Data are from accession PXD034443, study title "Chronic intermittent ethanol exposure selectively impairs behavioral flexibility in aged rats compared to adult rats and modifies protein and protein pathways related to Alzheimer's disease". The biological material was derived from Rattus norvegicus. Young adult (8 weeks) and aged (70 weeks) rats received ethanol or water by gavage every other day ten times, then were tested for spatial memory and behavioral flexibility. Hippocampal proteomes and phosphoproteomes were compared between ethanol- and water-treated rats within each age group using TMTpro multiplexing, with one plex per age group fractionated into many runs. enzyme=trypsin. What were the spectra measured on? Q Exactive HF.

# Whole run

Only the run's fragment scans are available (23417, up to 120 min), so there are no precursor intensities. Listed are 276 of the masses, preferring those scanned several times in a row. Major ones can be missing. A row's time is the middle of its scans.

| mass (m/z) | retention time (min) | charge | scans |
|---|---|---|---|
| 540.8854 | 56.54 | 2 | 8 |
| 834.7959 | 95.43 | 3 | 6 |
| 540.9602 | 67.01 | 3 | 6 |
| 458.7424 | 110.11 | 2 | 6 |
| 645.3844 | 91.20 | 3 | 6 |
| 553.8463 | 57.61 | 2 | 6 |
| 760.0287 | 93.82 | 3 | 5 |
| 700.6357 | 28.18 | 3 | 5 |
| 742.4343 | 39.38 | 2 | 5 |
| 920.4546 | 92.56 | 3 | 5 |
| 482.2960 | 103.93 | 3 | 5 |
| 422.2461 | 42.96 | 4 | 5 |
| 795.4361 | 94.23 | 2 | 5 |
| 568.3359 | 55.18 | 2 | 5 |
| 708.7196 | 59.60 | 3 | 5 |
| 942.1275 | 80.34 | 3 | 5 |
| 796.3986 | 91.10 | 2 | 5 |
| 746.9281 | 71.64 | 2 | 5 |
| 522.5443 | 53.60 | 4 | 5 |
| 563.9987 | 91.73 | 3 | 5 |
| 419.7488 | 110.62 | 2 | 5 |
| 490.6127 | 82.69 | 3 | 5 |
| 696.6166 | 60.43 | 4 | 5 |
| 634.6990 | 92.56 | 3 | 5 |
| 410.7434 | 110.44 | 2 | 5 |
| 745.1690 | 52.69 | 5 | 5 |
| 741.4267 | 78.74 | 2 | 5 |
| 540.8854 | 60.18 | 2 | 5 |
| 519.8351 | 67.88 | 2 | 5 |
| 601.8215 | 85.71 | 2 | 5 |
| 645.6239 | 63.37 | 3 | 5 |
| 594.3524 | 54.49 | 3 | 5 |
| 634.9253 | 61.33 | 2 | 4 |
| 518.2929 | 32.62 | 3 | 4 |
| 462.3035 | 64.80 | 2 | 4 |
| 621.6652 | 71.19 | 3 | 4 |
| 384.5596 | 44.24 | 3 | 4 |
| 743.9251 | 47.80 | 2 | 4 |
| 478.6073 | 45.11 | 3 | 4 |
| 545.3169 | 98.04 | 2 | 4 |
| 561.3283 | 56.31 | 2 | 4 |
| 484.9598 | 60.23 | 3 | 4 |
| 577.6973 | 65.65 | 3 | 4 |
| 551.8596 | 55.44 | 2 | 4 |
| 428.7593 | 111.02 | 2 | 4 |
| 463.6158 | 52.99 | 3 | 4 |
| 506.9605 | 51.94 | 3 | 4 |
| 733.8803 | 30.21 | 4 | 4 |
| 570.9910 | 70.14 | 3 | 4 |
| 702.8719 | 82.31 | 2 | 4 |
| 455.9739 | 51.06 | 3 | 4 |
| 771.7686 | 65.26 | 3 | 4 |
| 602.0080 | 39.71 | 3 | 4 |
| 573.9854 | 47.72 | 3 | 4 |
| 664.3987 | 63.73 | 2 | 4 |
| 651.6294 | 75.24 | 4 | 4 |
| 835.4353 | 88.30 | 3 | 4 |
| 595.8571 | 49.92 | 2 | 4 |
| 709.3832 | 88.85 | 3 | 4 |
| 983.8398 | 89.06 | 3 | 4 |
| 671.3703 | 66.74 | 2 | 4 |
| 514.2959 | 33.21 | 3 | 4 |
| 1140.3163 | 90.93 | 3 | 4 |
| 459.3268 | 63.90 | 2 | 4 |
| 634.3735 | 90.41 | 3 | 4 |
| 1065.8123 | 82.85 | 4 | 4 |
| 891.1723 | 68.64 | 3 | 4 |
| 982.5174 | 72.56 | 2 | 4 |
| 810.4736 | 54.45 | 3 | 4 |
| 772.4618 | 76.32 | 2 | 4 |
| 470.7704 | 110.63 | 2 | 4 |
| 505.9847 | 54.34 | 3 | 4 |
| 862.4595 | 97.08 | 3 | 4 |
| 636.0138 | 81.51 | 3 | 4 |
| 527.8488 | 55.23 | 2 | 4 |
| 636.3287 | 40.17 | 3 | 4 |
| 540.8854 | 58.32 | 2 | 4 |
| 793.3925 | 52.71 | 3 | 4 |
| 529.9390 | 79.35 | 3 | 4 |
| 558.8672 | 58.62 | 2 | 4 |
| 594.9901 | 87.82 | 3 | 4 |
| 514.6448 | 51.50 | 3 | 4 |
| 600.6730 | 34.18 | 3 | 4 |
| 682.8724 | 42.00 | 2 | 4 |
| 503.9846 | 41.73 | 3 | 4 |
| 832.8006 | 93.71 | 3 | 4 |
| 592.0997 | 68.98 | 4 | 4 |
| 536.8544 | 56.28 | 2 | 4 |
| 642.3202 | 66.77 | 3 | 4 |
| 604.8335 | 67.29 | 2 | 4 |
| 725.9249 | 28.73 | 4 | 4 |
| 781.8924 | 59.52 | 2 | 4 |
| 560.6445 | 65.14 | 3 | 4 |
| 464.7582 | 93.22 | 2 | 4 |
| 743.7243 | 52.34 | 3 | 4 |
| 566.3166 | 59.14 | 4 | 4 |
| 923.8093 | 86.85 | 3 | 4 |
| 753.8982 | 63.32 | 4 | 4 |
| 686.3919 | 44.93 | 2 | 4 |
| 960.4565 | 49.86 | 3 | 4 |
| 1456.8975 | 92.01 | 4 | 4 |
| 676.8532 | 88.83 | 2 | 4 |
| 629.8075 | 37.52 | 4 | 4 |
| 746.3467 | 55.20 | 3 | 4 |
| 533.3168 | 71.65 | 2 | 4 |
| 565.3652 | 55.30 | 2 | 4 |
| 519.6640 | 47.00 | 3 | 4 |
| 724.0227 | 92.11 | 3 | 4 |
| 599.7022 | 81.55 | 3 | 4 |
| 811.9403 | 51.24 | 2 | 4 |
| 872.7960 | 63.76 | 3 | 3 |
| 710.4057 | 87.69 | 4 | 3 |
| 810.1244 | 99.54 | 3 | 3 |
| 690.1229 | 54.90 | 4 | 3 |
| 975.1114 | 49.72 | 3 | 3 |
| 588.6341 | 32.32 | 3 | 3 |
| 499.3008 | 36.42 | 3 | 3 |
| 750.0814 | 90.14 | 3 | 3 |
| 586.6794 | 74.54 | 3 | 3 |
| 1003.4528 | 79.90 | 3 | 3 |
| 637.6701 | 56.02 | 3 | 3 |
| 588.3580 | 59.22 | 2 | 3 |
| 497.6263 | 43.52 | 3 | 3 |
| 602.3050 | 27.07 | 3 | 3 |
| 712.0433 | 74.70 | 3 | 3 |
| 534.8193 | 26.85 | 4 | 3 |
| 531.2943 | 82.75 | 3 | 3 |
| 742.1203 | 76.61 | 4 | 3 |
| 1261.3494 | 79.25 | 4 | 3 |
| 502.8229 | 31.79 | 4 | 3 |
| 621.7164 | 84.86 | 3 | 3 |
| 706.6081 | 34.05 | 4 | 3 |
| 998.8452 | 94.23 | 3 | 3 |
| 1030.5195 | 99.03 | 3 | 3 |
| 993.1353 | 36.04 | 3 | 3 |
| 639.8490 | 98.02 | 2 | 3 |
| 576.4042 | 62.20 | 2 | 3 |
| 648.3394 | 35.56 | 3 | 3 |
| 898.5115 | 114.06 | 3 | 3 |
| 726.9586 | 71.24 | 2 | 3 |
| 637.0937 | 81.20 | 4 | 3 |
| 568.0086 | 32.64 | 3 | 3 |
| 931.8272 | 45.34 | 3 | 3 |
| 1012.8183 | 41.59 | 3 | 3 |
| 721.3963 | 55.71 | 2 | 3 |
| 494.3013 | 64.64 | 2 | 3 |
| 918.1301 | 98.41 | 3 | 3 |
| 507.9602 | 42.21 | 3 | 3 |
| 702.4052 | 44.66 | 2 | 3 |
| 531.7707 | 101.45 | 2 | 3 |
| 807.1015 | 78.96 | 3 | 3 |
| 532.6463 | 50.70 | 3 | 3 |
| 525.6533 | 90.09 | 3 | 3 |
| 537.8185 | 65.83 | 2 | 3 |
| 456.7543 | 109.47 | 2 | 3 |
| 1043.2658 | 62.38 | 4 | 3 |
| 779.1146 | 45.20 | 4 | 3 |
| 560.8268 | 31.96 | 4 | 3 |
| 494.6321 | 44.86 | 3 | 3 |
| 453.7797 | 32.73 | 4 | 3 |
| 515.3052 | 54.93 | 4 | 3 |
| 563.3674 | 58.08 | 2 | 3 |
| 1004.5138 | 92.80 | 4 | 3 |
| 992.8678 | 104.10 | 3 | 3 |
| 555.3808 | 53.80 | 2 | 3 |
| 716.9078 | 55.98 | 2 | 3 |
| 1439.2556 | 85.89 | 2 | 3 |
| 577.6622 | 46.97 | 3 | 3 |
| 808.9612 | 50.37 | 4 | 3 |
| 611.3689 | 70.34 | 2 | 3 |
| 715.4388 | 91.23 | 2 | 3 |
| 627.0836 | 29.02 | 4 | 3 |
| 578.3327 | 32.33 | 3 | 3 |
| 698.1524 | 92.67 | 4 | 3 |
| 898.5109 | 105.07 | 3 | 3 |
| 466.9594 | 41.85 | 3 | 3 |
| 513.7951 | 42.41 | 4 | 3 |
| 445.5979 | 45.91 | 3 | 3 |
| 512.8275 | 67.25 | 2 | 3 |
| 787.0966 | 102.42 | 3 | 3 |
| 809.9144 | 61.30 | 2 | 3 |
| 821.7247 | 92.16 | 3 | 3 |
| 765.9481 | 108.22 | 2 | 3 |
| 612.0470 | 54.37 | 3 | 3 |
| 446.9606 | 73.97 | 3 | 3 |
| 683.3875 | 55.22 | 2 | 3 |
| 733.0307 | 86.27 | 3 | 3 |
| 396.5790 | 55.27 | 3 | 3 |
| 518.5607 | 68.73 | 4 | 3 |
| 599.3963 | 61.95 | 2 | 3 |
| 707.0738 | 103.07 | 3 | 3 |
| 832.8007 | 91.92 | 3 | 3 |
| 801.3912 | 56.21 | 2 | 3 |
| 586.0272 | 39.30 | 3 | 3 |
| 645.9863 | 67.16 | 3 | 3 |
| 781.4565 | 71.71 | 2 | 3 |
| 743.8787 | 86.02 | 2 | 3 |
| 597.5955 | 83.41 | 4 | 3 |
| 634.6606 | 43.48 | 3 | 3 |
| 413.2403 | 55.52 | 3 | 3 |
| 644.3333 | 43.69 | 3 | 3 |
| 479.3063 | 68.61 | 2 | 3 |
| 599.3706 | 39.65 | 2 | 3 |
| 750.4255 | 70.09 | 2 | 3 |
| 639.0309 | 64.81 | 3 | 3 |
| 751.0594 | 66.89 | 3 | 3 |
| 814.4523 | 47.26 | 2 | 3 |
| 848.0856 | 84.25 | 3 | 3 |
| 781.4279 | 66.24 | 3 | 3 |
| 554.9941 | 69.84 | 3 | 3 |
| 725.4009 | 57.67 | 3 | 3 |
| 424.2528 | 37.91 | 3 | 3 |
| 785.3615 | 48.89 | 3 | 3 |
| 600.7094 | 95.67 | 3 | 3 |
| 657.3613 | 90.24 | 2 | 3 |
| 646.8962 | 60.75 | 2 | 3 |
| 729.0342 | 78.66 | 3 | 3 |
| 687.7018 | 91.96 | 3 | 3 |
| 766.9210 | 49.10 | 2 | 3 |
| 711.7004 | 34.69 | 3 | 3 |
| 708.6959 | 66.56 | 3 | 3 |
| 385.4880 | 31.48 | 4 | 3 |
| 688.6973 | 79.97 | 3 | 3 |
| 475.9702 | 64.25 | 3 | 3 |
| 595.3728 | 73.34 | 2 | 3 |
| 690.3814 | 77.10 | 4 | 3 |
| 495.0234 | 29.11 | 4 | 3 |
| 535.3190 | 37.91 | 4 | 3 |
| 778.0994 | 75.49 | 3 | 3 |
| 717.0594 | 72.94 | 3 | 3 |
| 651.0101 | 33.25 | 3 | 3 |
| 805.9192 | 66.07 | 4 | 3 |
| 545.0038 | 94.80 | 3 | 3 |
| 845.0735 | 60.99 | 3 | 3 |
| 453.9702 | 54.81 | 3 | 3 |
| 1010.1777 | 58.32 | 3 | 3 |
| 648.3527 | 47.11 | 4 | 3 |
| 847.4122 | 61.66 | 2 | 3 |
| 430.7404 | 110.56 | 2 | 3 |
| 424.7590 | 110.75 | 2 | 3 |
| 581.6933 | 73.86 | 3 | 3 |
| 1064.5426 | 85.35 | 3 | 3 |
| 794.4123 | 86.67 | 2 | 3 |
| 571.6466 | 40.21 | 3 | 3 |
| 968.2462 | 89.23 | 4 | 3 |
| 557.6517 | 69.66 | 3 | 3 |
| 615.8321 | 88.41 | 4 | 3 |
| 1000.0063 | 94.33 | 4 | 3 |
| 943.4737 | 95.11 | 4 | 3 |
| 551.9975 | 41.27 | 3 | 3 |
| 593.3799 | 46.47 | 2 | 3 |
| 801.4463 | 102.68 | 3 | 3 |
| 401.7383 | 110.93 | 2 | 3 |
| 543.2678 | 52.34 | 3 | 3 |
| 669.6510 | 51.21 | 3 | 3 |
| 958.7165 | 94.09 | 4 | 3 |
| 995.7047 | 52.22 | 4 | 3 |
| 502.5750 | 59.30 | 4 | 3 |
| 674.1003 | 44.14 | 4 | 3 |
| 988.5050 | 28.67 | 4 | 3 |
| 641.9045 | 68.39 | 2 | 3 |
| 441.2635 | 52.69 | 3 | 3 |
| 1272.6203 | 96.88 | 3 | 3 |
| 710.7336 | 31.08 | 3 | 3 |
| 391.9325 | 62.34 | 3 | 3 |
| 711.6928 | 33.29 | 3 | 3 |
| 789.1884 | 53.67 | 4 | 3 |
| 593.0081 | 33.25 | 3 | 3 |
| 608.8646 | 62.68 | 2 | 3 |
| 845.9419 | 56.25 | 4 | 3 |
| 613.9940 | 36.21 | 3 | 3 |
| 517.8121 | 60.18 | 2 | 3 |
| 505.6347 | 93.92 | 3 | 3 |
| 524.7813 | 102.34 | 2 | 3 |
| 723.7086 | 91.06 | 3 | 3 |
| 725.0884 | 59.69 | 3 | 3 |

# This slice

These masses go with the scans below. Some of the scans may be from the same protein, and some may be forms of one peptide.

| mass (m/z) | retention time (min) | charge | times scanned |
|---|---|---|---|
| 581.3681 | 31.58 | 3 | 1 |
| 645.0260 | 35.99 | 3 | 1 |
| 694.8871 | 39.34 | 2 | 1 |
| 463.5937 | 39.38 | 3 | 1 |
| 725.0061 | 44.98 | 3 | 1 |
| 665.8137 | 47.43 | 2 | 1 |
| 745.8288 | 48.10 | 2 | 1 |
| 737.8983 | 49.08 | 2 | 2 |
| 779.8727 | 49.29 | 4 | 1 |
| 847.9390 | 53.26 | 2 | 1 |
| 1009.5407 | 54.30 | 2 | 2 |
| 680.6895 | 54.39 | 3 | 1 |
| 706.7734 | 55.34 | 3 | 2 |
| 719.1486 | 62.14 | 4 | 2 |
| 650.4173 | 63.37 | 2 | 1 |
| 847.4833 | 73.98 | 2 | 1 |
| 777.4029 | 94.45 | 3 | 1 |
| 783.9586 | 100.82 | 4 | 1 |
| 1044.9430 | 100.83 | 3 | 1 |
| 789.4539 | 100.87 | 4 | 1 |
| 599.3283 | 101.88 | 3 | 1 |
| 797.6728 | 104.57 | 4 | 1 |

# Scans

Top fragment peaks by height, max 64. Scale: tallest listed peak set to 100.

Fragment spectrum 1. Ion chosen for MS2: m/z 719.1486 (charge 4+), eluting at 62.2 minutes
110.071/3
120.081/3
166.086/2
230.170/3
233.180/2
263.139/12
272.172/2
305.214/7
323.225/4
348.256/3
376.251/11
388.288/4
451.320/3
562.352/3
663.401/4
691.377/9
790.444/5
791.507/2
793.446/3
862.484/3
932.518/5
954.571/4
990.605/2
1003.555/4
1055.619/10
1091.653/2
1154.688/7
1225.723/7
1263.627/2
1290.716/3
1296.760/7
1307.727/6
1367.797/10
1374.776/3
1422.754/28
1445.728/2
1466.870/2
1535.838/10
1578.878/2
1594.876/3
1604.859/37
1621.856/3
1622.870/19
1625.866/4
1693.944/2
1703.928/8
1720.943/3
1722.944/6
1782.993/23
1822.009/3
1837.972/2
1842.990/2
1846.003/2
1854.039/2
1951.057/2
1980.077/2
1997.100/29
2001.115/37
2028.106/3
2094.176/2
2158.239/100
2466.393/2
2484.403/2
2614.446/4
Candidate sequences:
1) (+304.21)-HK(+304.21)DTTDDLSVVETK(+304.21)EPF (0.90)
From: Gap junction protein (Gjc3, F1LPT0)
Ions assigned: imm. H = 110.071; imm. F = 120.081; y1 = 166.086; y2 = 263.139; intact tag = 305.214; b9-NH3 = 1604.859; b9 = 1621.856; b10-NH3 = 1703.928; b10 = 1720.943

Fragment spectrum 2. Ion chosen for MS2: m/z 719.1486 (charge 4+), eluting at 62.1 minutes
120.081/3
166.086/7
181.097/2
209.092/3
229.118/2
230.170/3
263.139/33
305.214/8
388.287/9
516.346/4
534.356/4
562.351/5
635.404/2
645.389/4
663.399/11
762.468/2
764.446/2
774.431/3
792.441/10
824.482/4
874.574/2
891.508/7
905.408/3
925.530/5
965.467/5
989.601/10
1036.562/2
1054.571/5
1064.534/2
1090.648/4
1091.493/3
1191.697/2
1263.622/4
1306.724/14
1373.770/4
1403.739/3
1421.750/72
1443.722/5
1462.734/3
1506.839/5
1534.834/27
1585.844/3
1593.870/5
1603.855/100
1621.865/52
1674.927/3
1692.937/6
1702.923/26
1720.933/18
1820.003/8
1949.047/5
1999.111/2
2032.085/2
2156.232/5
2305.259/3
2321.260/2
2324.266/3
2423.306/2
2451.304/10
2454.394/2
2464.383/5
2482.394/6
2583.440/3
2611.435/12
The same precursor as scan 1 and at about the same time. The peaks in common include scan 1's b9, b10, y1 and y2.
Candidate sequences:
1) (+304.21)-HK(+304.21)DTTDDLSVVETK(+304.21)EPF (0.99)
From: Gap junction protein (Gjc3, F1LPT0)
Ions assigned: imm. F = 120.081; y1 = 166.086; int(DL) = 229.118; y2 = 263.139; intact tag = 305.214; int(TK(+304.21)-H2O) = 516.346; int(TK(+304.21)) = 534.356; int(K(+304.21)E) = 562.351; int(ETK(+304.21)-H2O) = 645.389; int(ETK(+304.21)) = 663.399; int(VETK(+304.21)) = 762.468; int(ETK(+304.21)E) = 792.441; y4 = 824.482; b2 = 874.574; y5 = 925.530; b3 = 989.601; y6-H2O = 1036.562; y6 = 1054.571; b4 = 1090.648; b5 = 1191.697; b6 = 1306.724; b7-H2O = 1403.739; b7 = 1421.750; a8 = 1506.839; b8 = 1534.834; a9 = 1593.870; b9-H2O = 1603.855; b9 = 1621.865; a10 = 1692.937; b10-H2O = 1702.923; b10 = 1720.933; b11 = 1820.003; b12 = 1949.047; b13-H2O = 2032.085; a14 = 2454.394; b14-H2O = 2464.383; b14 = 2482.394; a15 = 2583.440; b15 = 2611.435

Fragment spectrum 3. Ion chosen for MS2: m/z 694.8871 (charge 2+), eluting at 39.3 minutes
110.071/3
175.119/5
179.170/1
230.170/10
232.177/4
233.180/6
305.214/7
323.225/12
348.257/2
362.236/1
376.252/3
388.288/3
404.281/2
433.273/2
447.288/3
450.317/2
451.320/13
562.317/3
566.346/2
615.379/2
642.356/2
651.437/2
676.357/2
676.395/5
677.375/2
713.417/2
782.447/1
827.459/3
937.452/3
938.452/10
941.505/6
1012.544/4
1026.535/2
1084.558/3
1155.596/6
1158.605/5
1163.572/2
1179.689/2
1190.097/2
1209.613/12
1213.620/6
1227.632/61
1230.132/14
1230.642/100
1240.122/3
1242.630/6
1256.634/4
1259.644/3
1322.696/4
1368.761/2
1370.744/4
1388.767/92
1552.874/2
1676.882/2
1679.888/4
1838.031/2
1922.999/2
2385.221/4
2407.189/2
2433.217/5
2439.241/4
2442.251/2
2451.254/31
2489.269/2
Candidate sequences:
1) (+304.21)-GAENFDK(+304.21) (0.90)
From: Protein kinase C alpha type (Prkca, P05696)
Ions assigned: intact tag = 305.214; b1 = 362.236; b2 = 433.273; y1 = 451.320; b3 = 562.317; y2 = 566.346; b4 = 676.357; y3 = 713.417; y4 = 827.459; b6 = 938.452; p = 1388.767

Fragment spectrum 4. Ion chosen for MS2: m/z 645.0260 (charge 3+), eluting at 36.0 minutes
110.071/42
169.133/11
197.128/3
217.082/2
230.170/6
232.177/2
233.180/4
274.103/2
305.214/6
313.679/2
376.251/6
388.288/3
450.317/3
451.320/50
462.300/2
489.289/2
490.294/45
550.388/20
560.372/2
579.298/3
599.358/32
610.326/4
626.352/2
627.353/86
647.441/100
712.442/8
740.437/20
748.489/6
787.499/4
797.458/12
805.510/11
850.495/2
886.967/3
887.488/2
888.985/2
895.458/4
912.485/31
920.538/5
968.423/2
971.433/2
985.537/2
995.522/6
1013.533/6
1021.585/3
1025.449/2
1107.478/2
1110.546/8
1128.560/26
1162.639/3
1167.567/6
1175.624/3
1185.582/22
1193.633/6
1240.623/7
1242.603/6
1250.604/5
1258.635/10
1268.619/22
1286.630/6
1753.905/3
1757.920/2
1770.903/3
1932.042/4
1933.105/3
Candidate sequences:
1) (+304.21)-ANHLGDTDGTPVK(+304.21) (0.99)
From: TBC1 domain family member 1 (Tbc1d1, A0A8I5ZMX5)
Ions assigned: imm. H = 110.071; int(PV-CO) = 169.133; int(PV) = 197.128; int(DT) = 217.082; int(GDT) = 274.103; intact tag = 305.214; b1 = 376.251; y1 = 451.320; a2 = 462.300; b2 = 490.294; y2 = 550.388; a3 = 599.358; b3-NH3 = 610.326; b3 = 627.353; y3 = 647.441; a4 = 712.442; b4 = 740.437; y4 = 748.489; y5-H2O = 787.499; b5 = 797.458; y5 = 805.510; b6-NH3 = 895.458; b6 = 912.485; y6 = 920.538; a7 = 985.537; b7-H2O = 995.522; b7 = 1013.533; y7 = 1021.585; b8-H2O = 1110.546; b8 = 1128.560; b9-H2O = 1167.567; y9-H2O = 1175.624; b9 = 1185.582; y9 = 1193.633; a10 = 1258.635; b10-H2O = 1268.619; b10 = 1286.630

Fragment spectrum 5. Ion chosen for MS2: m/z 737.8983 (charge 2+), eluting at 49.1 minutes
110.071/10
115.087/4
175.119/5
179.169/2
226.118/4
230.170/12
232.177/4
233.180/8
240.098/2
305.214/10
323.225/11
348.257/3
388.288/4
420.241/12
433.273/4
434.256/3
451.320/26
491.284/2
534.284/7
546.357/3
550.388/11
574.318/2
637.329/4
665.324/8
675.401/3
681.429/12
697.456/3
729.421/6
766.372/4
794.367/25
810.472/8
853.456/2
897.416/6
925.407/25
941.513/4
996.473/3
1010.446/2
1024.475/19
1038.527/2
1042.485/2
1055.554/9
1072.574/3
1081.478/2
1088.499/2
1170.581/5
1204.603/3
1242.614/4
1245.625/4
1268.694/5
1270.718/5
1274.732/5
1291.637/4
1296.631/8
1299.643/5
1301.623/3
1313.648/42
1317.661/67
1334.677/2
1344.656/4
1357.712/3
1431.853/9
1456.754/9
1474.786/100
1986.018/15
Candidate sequences:
1) (+304.21)-DNMEMVK(+304.21) (0.99)
From: 85/88 kDa calcium-independent phospholipase A2 (Pla2g6, P97570)
Ions assigned: intact tag = 305.214; b1 = 420.241; y1 = 451.320; b2 = 534.284; y2 = 550.388; a3 = 637.329; b3 = 665.324; y3 = 681.429; a4 = 766.372; b4 = 794.367; y4 = 810.472; a5 = 897.416; b5 = 925.407; y5 = 941.513; b6 = 1024.475; y6-NH3 = 1038.527; y6 = 1055.554; p = 1474.786

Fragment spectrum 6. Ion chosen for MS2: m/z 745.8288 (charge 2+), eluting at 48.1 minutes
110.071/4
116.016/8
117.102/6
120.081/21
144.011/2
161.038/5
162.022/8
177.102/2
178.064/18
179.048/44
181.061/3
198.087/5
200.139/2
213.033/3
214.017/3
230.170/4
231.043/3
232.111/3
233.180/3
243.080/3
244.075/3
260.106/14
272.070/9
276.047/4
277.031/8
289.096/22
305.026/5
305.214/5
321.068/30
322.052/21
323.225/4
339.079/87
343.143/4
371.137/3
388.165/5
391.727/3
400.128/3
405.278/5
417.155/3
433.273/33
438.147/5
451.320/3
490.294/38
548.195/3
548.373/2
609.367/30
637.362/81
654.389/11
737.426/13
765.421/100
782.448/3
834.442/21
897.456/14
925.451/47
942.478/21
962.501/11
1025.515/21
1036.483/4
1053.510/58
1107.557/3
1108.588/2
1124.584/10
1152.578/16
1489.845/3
Candidate sequences:
1) (+304.21)-QGFQC(+57.02)QVC(+57.02)C(+57.02) (0.99)
From: Protein kinase C alpha type (Prkca, P05696) (or a close relative)
Ions assigned: imm. F = 120.081; y1-H2O = 161.038; y1 = 179.048; int(VC(+57.02)-CO) = 232.111; int(VC(+57.02)) = 260.106; int(QC(+57.02)) = 289.096; intact tag = 305.214; y2-H2O = 321.068; y2 = 339.079; int(C(+57.02)QV) = 388.165; a1 = 405.278; int(QC(+57.02)Q) = 417.155; b1 = 433.273; y3 = 438.147; b2 = 490.294; y4-H2O = 548.195; a3 = 609.367; b3 = 637.362; a4 = 737.426; b4 = 765.421; a5 = 897.456; b5 = 925.451; a6 = 1025.515; b6-NH3 = 1036.483; b6 = 1053.510; a7 = 1124.584; b7 = 1152.578

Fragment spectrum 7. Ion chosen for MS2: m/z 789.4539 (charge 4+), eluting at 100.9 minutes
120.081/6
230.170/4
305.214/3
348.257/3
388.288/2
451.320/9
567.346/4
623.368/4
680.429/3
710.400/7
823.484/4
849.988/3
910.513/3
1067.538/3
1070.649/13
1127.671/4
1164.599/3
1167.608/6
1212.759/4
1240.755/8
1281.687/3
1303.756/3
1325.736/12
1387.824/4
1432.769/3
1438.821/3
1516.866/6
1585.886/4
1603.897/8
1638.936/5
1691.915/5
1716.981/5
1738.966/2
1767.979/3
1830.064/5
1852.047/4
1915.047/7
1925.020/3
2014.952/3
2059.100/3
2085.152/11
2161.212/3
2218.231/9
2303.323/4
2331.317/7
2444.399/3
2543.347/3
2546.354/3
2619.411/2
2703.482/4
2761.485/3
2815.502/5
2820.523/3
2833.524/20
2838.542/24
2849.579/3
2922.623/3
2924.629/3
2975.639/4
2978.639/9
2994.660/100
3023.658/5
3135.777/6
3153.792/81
Candidate sequences: unassigned

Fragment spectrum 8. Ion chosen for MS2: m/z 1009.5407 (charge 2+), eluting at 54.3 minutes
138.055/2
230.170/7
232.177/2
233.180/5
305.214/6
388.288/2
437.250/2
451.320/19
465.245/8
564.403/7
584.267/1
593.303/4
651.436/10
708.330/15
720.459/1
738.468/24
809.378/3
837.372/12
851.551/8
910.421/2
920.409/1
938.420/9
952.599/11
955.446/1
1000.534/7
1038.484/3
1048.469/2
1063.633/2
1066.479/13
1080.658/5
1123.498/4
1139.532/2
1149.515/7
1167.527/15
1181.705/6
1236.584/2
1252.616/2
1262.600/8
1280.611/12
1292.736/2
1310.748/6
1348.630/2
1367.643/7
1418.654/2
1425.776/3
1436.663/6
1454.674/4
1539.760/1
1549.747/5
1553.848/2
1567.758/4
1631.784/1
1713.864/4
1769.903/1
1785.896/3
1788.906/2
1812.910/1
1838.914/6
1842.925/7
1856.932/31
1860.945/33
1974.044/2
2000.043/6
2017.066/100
Candidate sequences:
1) (+304.21)-C(+57.02)QDETQTISSLK(+304.21) (0.99)
From: Epidermal growth factor receptor substrate 15-like 1 (Eps15l1, A0A8I6A726)
Ions assigned: intact tag = 305.214; a1 = 437.250; y1 = 451.320; b1 = 465.245; y2 = 564.403; b2 = 593.303; y3 = 651.436; b3 = 708.330; y4-H2O = 720.459; y4 = 738.468; a4 = 809.378; b4 = 837.372; y5 = 851.551; a5 = 910.421; b5-H2O = 920.409; b5 = 938.420; y6 = 952.599; p-H2O^2+ = 1000.534; a6 = 1038.484; b6-H2O = 1048.469; y7-NH3 = 1063.633; b6 = 1066.479; y7 = 1080.658; a7 = 1139.532; b7-H2O = 1149.515; b7 = 1167.527; y8 = 1181.705; a8 = 1252.616; b8-H2O = 1262.600; b8 = 1280.611; y9-H2O = 1292.736; y9 = 1310.748; b9 = 1367.643; y10 = 1425.776; b10-H2O = 1436.663; b10 = 1454.674; a11 = 1539.760; b11-H2O = 1549.747; b11 = 1567.758

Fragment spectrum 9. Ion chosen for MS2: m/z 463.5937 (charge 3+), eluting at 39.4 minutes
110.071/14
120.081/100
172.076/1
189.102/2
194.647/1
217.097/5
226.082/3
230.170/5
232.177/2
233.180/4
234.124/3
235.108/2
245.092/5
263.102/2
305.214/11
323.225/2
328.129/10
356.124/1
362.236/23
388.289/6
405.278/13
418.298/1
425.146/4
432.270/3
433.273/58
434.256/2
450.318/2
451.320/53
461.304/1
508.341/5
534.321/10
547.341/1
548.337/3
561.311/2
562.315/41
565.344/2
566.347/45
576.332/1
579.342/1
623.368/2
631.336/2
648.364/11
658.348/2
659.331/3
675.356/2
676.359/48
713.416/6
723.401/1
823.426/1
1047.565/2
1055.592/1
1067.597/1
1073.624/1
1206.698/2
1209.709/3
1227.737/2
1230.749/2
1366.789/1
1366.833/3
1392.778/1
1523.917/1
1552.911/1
The same neutral mass as scan 3, at another charge and at about the same time. The peaks in common include that scan's b1, b2, b3, b4, y1, y2 and y3.
Candidate sequences:
1) (+304.21)-GAENFDK(+304.21) (0.99)
From: Protein kinase C alpha type (Prkca, P05696)
Ions assigned: imm. F = 120.081; int(FD-CO) = 235.108; int(FD) = 263.102; intact tag = 305.214; b1 = 362.236; a2 = 405.278; b2 = 433.273; y1 = 451.320; a3 = 534.321; y2-H2O = 548.337; b3 = 562.315; y2 = 566.347; a4 = 648.364; b4-H2O = 658.348; b4-NH3 = 659.331; b4 = 676.359; y3 = 713.416; b5 = 823.426

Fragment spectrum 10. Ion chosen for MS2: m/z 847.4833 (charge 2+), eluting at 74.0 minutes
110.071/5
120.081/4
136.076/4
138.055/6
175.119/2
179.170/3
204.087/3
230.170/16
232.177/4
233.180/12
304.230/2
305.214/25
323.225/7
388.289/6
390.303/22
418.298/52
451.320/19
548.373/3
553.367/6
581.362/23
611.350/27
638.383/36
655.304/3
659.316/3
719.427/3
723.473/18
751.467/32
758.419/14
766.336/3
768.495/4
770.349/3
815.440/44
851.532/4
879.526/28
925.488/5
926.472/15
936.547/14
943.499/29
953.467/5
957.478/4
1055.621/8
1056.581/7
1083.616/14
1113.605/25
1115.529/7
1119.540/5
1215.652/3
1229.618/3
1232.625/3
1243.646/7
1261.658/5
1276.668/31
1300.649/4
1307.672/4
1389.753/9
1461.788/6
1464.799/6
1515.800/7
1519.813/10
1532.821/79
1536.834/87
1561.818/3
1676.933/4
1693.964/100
Candidate sequences:
1) (+304.21)-LYGIQGFC(+57.02)K(+304.21) (0.99)
From: GrpE protein homolog 1, mitochondrial (Grpel1, P97576)
Ions assigned: imm. F = 120.081; imm. Y = 136.076; intact tag = 305.214; a1 = 390.303; b1 = 418.298; y1 = 451.320; a2 = 553.367; b2 = 581.362; y2 = 611.350; b3 = 638.383; a4 = 723.473; b4 = 751.467; y3 = 758.419; y4 = 815.440; a5 = 851.532; b5 = 879.526; y5-NH3 = 926.472; b6 = 936.547; y5 = 943.499; a7 = 1055.621; y6 = 1056.581; b7 = 1083.616; y7 = 1113.605; a8 = 1215.652; b8 = 1243.646; y8 = 1276.668; p = 1693.964

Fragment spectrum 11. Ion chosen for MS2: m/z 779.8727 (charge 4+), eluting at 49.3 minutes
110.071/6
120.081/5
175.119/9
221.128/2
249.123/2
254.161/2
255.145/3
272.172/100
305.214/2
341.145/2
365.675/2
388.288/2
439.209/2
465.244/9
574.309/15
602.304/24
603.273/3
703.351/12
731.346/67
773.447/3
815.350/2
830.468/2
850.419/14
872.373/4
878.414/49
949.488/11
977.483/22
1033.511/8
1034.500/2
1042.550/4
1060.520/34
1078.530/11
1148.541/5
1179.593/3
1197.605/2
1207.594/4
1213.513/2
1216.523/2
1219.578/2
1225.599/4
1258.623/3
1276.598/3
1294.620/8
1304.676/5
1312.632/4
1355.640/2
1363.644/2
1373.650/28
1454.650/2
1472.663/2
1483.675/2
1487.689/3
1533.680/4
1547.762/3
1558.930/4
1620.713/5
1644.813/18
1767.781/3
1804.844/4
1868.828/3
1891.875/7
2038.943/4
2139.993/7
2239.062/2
Candidate sequences:
1) (+304.21)-C(+57.02)HEFVTFSC(+57.02)PGADK(+304.21)GPDTDDPR (0.99)
From: Protein kinase C alpha type (Prkca, P05696)
Ions assigned: imm. H = 110.071; imm. F = 120.081; y1 = 175.119; int(TF-CO) = 221.128; int(TF) = 249.123; y2-H2O = 254.161; y2-NH3 = 255.145; y2 = 272.172; intact tag = 305.214; int(PGAD) = 341.145; b1 = 465.244; a2 = 574.309; b2 = 602.304; y5 = 603.273; a3 = 703.351; b3 = 731.346; int(PGADK(+304.21)) = 773.447; y7 = 815.350; int(PGADK(+304.21)G) = 830.468; a4 = 850.419; y8 = 872.373; b4 = 878.414; a5 = 949.488; b5 = 977.483; b6-H2O = 1060.520; b6 = 1078.530; a7 = 1197.605; b7-H2O = 1207.594; b7 = 1225.599; b8-H2O = 1294.620; y9 = 1304.676; b8 = 1312.632; b9-H2O = 1454.650; b9 = 1472.663; y12 = 1547.762; y13 = 1644.813; y14 = 1804.844; y15 = 1891.875; y16 = 2038.943; y17 = 2139.993; y18 = 2239.062

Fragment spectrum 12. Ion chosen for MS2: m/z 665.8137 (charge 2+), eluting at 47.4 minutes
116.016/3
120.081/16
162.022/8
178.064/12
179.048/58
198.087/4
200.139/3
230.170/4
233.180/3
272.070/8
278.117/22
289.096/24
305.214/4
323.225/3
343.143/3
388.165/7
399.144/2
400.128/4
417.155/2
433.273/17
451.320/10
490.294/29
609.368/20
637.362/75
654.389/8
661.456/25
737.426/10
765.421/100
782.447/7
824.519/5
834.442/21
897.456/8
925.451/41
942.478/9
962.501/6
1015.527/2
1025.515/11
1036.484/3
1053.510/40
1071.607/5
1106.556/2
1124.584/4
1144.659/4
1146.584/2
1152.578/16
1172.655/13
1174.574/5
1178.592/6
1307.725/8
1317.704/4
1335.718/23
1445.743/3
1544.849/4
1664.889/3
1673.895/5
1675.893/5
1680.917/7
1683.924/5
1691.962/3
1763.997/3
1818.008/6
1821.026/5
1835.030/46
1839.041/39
Compared with scan 6, this peptide measures about 160.03 Da lighter. Shared peaks include that scan's b1, b2, b3, b4, b5, b6, b7 and y1. Shifted by that mass: that scan's y3 to 278.117 (y2 here).
Candidate sequences:
1) (+304.21)-QGFQC(+57.02)QVC(+57.02) (0.99)
From: Protein kinase C alpha type (Prkca, P05696) (or a close relative)
Ions assigned: imm. F = 120.081; y1 = 179.048; y2 = 278.117; int(QC(+57.02)) = 289.096; intact tag = 305.214; y3-H2O = 388.165; int(QC(+57.02)Q) = 417.155; b1 = 433.273; b2 = 490.294; a3 = 609.368; b3 = 637.362; a4 = 737.426; b4 = 765.421; a5 = 897.456; b5 = 925.451; a6 = 1025.515; b6-NH3 = 1036.484; b6 = 1053.510; a7 = 1124.584; b7 = 1152.578

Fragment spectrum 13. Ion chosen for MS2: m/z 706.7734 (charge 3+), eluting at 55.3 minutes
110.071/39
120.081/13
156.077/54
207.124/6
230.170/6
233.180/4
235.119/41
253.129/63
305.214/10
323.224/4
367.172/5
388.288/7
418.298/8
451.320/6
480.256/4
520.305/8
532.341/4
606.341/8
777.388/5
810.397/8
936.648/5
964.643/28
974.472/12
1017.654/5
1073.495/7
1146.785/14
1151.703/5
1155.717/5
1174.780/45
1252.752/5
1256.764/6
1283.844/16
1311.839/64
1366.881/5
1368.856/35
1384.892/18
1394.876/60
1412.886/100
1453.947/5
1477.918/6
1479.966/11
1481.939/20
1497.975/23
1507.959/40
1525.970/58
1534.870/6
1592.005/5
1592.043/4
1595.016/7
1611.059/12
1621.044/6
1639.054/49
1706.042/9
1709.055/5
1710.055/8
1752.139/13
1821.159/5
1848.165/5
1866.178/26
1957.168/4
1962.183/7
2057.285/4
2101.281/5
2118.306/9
Candidate sequences:
1) (+304.21)-INK(+304.21)PIHTIILNPH (0.99)
From: Calcium/calmodulin-dependent protein kinase type II subunit delta (Camk2d, P15791)
Ions assigned: imm. H = 110.071; y1 = 156.077; y2-H2O = 235.119; y2 = 253.129; intact tag = 305.214; y3 = 367.172; b1 = 418.298; y4 = 480.256; y9-H2O^2+ = 520.305; b2 = 532.341; a3 = 936.648; b3 = 964.643; a5 = 1146.785; b5 = 1174.780; a6 = 1283.844; b6 = 1311.839; a7 = 1384.892; b7-H2O = 1394.876; b7 = 1412.886; a8 = 1497.975; b8-H2O = 1507.959; b8 = 1525.970; a9 = 1611.059; b9-H2O = 1621.044; b9 = 1639.054; b10 = 1752.139; b11-H2O = 1848.165; b11 = 1866.178; p = 2118.306

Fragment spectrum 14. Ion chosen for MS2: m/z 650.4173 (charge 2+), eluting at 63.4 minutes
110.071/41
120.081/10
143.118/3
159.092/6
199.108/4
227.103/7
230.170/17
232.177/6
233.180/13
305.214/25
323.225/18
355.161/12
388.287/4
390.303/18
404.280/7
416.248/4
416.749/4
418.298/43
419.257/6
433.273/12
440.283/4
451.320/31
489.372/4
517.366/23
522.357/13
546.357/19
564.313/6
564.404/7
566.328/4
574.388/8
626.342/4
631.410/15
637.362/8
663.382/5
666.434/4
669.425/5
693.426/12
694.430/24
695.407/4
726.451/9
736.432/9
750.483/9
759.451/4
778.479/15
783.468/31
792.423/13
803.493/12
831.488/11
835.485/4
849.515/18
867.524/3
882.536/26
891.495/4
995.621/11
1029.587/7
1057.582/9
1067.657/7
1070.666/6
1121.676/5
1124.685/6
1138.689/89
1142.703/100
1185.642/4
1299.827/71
Candidate sequences:
1) (+304.21)-LVGGFAK(+304.21) (0.99)
From: Geranylgeranyl transferase type-1 subunit beta (Pggt1b, P53610)
Ions assigned: imm. F = 120.081; intact tag = 305.214; a1 = 390.303; b1 = 418.298; y1 = 451.320; a2 = 489.372; b2 = 517.366; y2 = 522.357; b3 = 574.388; b4 = 631.410; y3 = 669.425; y4 = 726.451; a5 = 750.483; b5 = 778.479; y5 = 783.468; b6 = 849.515; y6 = 882.536; p = 1299.827

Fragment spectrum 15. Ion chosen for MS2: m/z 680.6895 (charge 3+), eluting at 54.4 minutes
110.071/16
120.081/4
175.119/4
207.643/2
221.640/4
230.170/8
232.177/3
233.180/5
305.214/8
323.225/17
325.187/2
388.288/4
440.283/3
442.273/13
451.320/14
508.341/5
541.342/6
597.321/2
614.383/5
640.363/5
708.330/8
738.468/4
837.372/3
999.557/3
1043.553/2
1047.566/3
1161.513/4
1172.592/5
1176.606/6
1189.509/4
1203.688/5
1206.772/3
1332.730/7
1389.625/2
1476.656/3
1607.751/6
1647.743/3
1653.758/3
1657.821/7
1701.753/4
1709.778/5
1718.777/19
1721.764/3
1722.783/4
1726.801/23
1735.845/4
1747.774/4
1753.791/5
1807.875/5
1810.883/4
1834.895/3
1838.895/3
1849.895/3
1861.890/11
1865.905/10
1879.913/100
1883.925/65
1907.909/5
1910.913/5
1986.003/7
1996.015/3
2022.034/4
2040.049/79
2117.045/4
Candidate sequences: unassigned

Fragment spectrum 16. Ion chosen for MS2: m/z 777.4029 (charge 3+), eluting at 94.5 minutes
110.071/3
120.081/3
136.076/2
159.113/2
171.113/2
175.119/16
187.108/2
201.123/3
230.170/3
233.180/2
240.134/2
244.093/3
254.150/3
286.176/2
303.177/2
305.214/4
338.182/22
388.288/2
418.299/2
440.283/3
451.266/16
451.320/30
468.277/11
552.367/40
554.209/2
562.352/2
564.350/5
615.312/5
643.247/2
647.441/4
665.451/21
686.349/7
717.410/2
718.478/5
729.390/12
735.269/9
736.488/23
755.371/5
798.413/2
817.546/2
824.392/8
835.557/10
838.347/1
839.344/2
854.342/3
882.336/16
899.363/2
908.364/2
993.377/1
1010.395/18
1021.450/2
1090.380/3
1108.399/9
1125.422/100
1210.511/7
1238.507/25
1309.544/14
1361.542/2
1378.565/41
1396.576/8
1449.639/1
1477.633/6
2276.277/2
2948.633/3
Candidate sequences: none found

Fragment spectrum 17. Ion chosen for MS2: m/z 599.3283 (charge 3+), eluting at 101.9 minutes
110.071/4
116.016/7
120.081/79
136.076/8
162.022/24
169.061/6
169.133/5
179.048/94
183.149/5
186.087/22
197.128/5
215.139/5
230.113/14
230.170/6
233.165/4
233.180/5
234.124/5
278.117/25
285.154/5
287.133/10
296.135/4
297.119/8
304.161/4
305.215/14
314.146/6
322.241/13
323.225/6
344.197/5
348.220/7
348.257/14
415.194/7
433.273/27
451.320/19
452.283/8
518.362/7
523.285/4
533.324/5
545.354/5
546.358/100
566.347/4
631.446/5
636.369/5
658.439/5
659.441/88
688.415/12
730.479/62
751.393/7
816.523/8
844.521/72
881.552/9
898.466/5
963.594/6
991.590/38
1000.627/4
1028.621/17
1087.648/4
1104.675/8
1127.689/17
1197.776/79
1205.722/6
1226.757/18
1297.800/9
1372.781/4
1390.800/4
Candidate sequences:
1) (+304.21)-GALLANFLTQGQVC(+57.02) (0.99)
From: 4-trimethylaminobutyraldehyde dehydrogenase (Aldh9a1, Q9JLJ3)
Ions assigned: imm. F = 120.081; y1 = 179.048; int(AN) = 186.087; int(LT-H2O) = 197.128; int(LT) = 215.139; int(TQ) = 230.113; y2 = 278.117; int(GQV) = 285.154; int(TQG) = 287.133; intact tag = 305.215; int(QGQ) = 314.146; int(TQGQ) = 415.194; b2 = 433.273; a3 = 518.362; b3 = 546.358; a4 = 631.446; b4 = 659.441; b5 = 730.479; a6 = 816.523; b6 = 844.521; a7 = 963.594; b7 = 991.590; b8-NH3 = 1087.648; b8 = 1104.675; b9 = 1205.722; b11-H2O = 1372.781; b11 = 1390.800

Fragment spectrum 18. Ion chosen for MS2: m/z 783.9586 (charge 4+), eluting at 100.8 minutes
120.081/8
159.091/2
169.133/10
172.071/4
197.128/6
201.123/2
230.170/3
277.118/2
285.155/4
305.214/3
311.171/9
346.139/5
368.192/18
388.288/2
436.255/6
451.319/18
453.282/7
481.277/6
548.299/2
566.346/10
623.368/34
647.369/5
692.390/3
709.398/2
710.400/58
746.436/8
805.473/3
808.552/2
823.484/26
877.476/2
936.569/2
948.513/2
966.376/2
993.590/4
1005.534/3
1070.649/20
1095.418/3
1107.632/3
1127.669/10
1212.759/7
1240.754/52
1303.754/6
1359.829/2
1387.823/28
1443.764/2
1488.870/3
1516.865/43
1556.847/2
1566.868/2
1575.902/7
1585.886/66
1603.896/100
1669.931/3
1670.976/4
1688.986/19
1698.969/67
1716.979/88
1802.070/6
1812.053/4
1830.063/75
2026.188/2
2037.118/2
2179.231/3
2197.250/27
Candidate sequences:
1) (+304.21)-AK(+304.21)FDGIFESLLPVNGLLSGDK(+304.21) (0.99)
From: Epidermal growth factor receptor substrate 15-like 1 (Eps15l1, A0A8I6A726)
Ions assigned: imm. F = 120.081; int(PV-CO) = 169.133; int(NG) = 172.071; int(PV) = 197.128; int(SL) = 201.123; int(FE) = 277.118; int(NGL) = 285.155; intact tag = 305.214; int(PVN) = 311.171; int(PVNG) = 368.192; y1 = 451.319; int(PVNGL) = 481.277; y2 = 566.346; y3 = 623.368; y4-H2O = 692.390; y4 = 710.400; y5-H2O = 805.473; b2 = 808.552; y5 = 823.484; y6 = 936.569; y7 = 993.590; b4 = 1070.649; y8 = 1107.632; b5 = 1127.669; a6 = 1212.759; b6 = 1240.754; y10 = 1303.754; a7 = 1359.829; b7 = 1387.823; a8 = 1488.870; b8 = 1516.865; a9 = 1575.902; b9-H2O = 1585.886; b9 = 1603.896; a10 = 1688.986; b10-H2O = 1698.969; b10 = 1716.979; a11 = 1802.070; b11-H2O = 1812.053; b11 = 1830.063; b13 = 2026.188; b15-H2O = 2179.231; b15 = 2197.250
Looks chimeric with: (+304.21)-GADVVMAGIVQYNDWLEEEC(+57.02)GNMAR, charge 4, m/z 783.62; its peaks: b3 = 548.299; b4 = 647.369; b5 = 746.436; b6 = 877.476; b7 = 948.513; y8 = 966.376; b8 = 1005.534; y9 = 1095.418

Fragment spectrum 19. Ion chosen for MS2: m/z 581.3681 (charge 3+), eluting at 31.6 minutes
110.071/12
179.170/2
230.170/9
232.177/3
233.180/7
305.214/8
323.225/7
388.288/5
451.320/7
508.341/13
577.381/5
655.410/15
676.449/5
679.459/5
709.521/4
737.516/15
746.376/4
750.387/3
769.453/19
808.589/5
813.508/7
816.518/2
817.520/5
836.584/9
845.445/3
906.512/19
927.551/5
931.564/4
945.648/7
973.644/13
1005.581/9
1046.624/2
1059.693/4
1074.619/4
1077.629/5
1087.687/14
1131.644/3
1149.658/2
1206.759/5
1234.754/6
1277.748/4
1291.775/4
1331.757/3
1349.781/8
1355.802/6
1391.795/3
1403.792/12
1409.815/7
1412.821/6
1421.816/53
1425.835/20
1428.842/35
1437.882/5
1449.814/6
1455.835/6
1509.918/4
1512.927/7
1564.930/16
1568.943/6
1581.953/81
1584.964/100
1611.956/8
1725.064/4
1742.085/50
Candidate sequences:
1) (+304.21)-K(+304.21)VHNFGK(+304.21) (0.99)
From: Pleckstrin homology domain containing A5 (Plekha5, E9PTG5)
Ions assigned: imm. H = 110.071; intact tag = 305.214; y1 = 451.320; y2 = 508.341; y3 = 655.410; a1 = 709.521; b1 = 737.516; y4 = 769.453; a2 = 808.589; b2 = 836.584; y5 = 906.512; a3 = 945.648; b3 = 973.644; y6 = 1005.581; a4 = 1059.693; b4 = 1087.687; a5 = 1206.759; b5 = 1234.754; b6 = 1291.775; p = 1742.085

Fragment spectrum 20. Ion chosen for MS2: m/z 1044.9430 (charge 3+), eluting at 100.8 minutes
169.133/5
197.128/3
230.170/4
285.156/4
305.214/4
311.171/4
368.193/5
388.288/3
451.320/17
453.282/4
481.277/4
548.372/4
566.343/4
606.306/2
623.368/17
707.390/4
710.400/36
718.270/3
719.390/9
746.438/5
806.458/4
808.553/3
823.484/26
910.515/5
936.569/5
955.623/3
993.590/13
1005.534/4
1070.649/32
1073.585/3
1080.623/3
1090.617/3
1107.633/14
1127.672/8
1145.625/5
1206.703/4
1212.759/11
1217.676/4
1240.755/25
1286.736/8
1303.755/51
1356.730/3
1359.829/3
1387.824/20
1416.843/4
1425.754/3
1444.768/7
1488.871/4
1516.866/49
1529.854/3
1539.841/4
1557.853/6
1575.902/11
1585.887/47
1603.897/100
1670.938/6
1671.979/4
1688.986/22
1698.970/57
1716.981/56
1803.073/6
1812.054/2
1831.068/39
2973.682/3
The same neutral mass as scan 18, at another charge and at about the same time. Shared peaks include that scan's y2, y3, y4, y5, y6, y7, y8 and y10.
Candidate sequences:
1) (+304.21)-AK(+304.21)FDGIFESLLPVNGLLSGDK(+304.21) (0.99)
From: Epidermal growth factor receptor substrate 15-like 1 (Eps15l1, A0A8I6A726)
Ions assigned: int(PV-CO) = 169.133; int(PV) = 197.128; int(NGL) = 285.156; intact tag = 305.214; int(PVN) = 311.171; int(PVNG) = 368.193; y1 = 451.320; int(PVNGL) = 481.277; y2 = 566.343; y3 = 623.368; y4 = 710.400; y5-NH3 = 806.458; b2 = 808.553; y5 = 823.484; y6 = 936.569; b3 = 955.623; y7 = 993.590; b4 = 1070.649; y8-NH3 = 1090.617; y8 = 1107.633; b5 = 1127.672; y9 = 1206.703; a6 = 1212.759; b6 = 1240.755; y10-NH3 = 1286.736; y10 = 1303.755; a7 = 1359.829; b7 = 1387.824; y11 = 1416.843; a8 = 1488.871; b8 = 1516.866; a9 = 1575.902; b9-H2O = 1585.887; b9 = 1603.897; a10 = 1688.986; b10-H2O = 1698.970; b10 = 1716.981; b11-H2O = 1812.054

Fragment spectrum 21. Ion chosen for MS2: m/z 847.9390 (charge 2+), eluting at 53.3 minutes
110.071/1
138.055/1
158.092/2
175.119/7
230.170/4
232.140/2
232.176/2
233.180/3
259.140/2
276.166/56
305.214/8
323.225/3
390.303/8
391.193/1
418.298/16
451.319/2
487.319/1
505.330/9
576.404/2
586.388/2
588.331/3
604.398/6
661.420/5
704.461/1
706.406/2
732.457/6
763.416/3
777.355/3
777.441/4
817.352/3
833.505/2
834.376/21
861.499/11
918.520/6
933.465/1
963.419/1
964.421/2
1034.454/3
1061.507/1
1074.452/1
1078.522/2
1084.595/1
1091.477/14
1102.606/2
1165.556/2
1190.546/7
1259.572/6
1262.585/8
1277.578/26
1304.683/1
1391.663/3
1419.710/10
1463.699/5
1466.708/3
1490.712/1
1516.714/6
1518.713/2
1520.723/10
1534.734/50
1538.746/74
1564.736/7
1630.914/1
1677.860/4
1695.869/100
Candidate sequences:
1) (+304.21)-ISVGAEGPSMADTR (0.99)
From: 5-oxoprolinase (Oplah, P97608)
Ions assigned: y1-NH3 = 158.092; y1 = 175.119; y2-NH3 = 259.140; y2 = 276.166; intact tag = 305.214; a1 = 390.303; y3 = 391.193; b1 = 418.298; b2-H2O = 487.319; b2 = 505.330; a3 = 576.404; b3-H2O = 586.388; b3 = 604.398; b4 = 661.420; a5 = 704.461; b5 = 732.457; y7 = 777.355; y8-NH3 = 817.352; a6 = 833.505; y8 = 834.376; b6 = 861.499; b7 = 918.520; y9 = 963.419; y9 iso1 = 964.421; y10 = 1034.454; y11-NH3 = 1074.452; b9-H2O = 1084.595; y11 = 1091.477; b9 = 1102.606; y12 = 1190.546; y13-H2O = 1259.572; y13 = 1277.578; b11 = 1304.683; b12 = 1419.710

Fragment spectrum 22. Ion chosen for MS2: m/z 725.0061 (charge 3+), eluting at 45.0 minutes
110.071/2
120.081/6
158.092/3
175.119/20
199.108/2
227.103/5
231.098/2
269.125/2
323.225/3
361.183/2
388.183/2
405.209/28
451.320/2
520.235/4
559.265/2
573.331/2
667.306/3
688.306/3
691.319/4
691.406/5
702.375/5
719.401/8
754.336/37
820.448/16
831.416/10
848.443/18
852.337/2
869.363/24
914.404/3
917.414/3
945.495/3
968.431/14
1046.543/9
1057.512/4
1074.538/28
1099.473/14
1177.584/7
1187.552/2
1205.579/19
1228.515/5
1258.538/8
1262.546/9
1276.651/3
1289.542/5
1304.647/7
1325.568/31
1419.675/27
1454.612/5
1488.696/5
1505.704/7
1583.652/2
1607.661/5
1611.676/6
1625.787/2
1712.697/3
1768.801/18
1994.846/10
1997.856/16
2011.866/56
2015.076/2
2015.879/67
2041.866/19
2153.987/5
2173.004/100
Candidate sequences:
1) (+304.21)-REEEPEMVDSFDTER (0.99)
From: Mitochondrial ribosomal protein L55 (Predicted), isoform CRA_a (Mrpl55, A6HEY4)
Ions assigned: imm. F = 120.081; y1-NH3 = 158.092; y1 = 175.119; int(EP-CO) = 199.108; int(EP) = 227.103; int(TE) = 231.098; y3-NH3 = 388.183; y3 = 405.209; y4 = 520.235; b2-NH3 = 573.331; y5 = 667.306; a3 = 691.406; b3-NH3 = 702.375; b3 = 719.401; y6 = 754.336; a4 = 820.448; b4-NH3 = 831.416; b4 = 848.443; y7-NH3 = 852.337; y7 = 869.363; b5 = 945.495; y8 = 968.431; a6 = 1046.543; b6-NH3 = 1057.512; b6 = 1074.538; y9 = 1099.473; a7 = 1177.584; b7 = 1205.579; y10 = 1228.515; a8 = 1276.651; b8 = 1304.647; y11 = 1325.568; b9 = 1419.675; y12 = 1454.612; b10-H2O = 1488.696; y13 = 1583.652; y14 = 1712.697; b12 = 1768.801; p = 2173.004

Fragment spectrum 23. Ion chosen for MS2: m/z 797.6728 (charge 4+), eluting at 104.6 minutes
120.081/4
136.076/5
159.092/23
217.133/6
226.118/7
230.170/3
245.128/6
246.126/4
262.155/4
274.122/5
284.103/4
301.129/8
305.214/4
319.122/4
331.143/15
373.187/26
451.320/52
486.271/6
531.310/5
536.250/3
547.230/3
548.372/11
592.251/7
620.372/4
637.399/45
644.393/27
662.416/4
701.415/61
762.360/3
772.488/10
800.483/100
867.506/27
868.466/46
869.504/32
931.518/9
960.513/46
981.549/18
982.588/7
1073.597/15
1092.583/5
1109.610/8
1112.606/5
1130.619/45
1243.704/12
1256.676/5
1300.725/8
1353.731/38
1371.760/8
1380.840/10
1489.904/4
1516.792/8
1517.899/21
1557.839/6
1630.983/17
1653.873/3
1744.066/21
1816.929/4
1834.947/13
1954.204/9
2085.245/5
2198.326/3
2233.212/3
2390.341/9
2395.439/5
Candidate sequences:
1) (+304.21)-EPLGVC(+57.02)LGIGAWNYPFQIAC(+57.02)WK(+304.21) (0.99)
From: 4-trimethylaminobutyraldehyde dehydrogenase (Aldh9a1, Q9JLJ3)
Ions assigned: imm. F = 120.081; imm. Y = 136.076; imm. W = 159.092; int(PF-CO) = 217.133; int(PF) = 245.128; int(C(+57.02)L-CO) = 246.126; int(C(+57.02)L) = 274.122; int(WN) = 301.129; intact tag = 305.214; int(C(+57.02)LG) = 331.143; int(PFQ) = 373.187; y1 = 451.320; int(PFQI) = 486.271; b2 = 531.310; int(YPFQ) = 536.250; y2-NH3 = 620.372; y2 = 637.399; b3 = 644.393; b4 = 701.415; a5 = 772.488; b5 = 800.483; y4 = 868.466; b6 = 960.513; y5 = 981.549; b7 = 1073.597; y6-NH3 = 1092.583; y6 = 1109.610; b8-H2O = 1112.606; b8 = 1130.619; b9 = 1243.704; y7 = 1256.676; b10 = 1300.725; y8 = 1353.731; b11 = 1371.760; y9 = 1516.792; b12 = 1557.839; b13-H2O = 1653.873; y11 = 1816.929; b14 = 1834.947

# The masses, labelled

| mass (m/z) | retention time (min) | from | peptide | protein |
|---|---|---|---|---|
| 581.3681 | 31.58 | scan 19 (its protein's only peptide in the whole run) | (+304.21)-K(+304.21)VHNFGK(+304.21) | Plekha5 (rests on one peptide) |
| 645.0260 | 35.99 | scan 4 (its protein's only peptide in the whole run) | (+304.21)-ANHLGDTDGTPVK(+304.21) | Tbc1d1 (rests on one peptide) |
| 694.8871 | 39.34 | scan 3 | (+304.21)-GAENFDK(+304.21) | Prkca |
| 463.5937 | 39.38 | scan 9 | (+304.21)-GAENFDK(+304.21) | Prkca |
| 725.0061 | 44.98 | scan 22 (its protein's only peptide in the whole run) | (+304.21)-REEEPEMVDSFDTER | Mrpl55 (rests on one peptide) |
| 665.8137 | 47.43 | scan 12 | (+304.21)-QGFQC(+57.02)QVC(+57.02) | Prkca (or a close relative) |
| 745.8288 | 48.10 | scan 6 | (+304.21)-QGFQC(+57.02)QVC(+57.02)C(+57.02) | Prkca (or a close relative) |
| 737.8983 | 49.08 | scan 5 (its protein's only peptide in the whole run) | (+304.21)-DNMEMVK(+304.21) | Pla2g6 (rests on one peptide) |
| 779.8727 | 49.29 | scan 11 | (+304.21)-C(+57.02)HEFVTFSC(+57.02)PGADK(+304.21)GPDTDDPR | Prkca |
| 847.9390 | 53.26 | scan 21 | (+304.21)-ISVGAEGPSMADTR | Oplah |
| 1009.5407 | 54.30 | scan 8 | (+304.21)-C(+57.02)QDETQTISSLK(+304.21) | Eps15l1 |
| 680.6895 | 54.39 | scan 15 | unknown | - |
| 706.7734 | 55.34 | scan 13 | (+304.21)-INK(+304.21)PIHTIILNPH | Camk2d |
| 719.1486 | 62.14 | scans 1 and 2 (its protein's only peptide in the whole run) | (+304.21)-HK(+304.21)DTTDDLSVVETK(+304.21)EPF | Gjc3 (rests on one peptide) |
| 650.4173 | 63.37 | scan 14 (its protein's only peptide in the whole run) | (+304.21)-LVGGFAK(+304.21) | Pggt1b (rests on one peptide) |
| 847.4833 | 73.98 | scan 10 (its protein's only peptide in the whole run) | (+304.21)-LYGIQGFC(+57.02)K(+304.21) | Grpel1 (rests on one peptide) |
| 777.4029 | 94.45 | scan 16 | unknown | - |
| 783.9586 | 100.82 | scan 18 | (+304.21)-AK(+304.21)FDGIFESLLPVNGLLSGDK(+304.21) | Eps15l1 |
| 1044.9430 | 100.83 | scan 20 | (+304.21)-AK(+304.21)FDGIFESLLPVNGLLSGDK(+304.21) | Eps15l1 |
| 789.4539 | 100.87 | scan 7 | unknown | - |
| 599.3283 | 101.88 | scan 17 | (+304.21)-GALLANFLTQGQVC(+57.02) | Aldh9a1 |
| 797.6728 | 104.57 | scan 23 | (+304.21)-EPLGVC(+57.02)LGIGAWNYPFQIAC(+57.02)WK(+304.21) | Aldh9a1 |

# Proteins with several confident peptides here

- Scans 3, 6, 9, 11 and 12: 4 peptides of Protein kinase C alpha type (Prkca, P05696). These scans cover residues 63-71, 78-99 and 622-628 of its 672 residues. 2 of the peptides could also come from a close relative.
- Scans 8, 18 and 20: 2 peptides of Epidermal growth factor receptor substrate 15-like 1 (Eps15l1, A0A8I6A726). These scans cover residues 129-149 and 470-481 of its 925 residues.
- Scans 17 and 23: 2 peptides of 4-trimethylaminobutyraldehyde dehydrogenase (Aldh9a1, Q9JLJ3). These scans cover residues 145-166 and 275-288 of its 494 residues.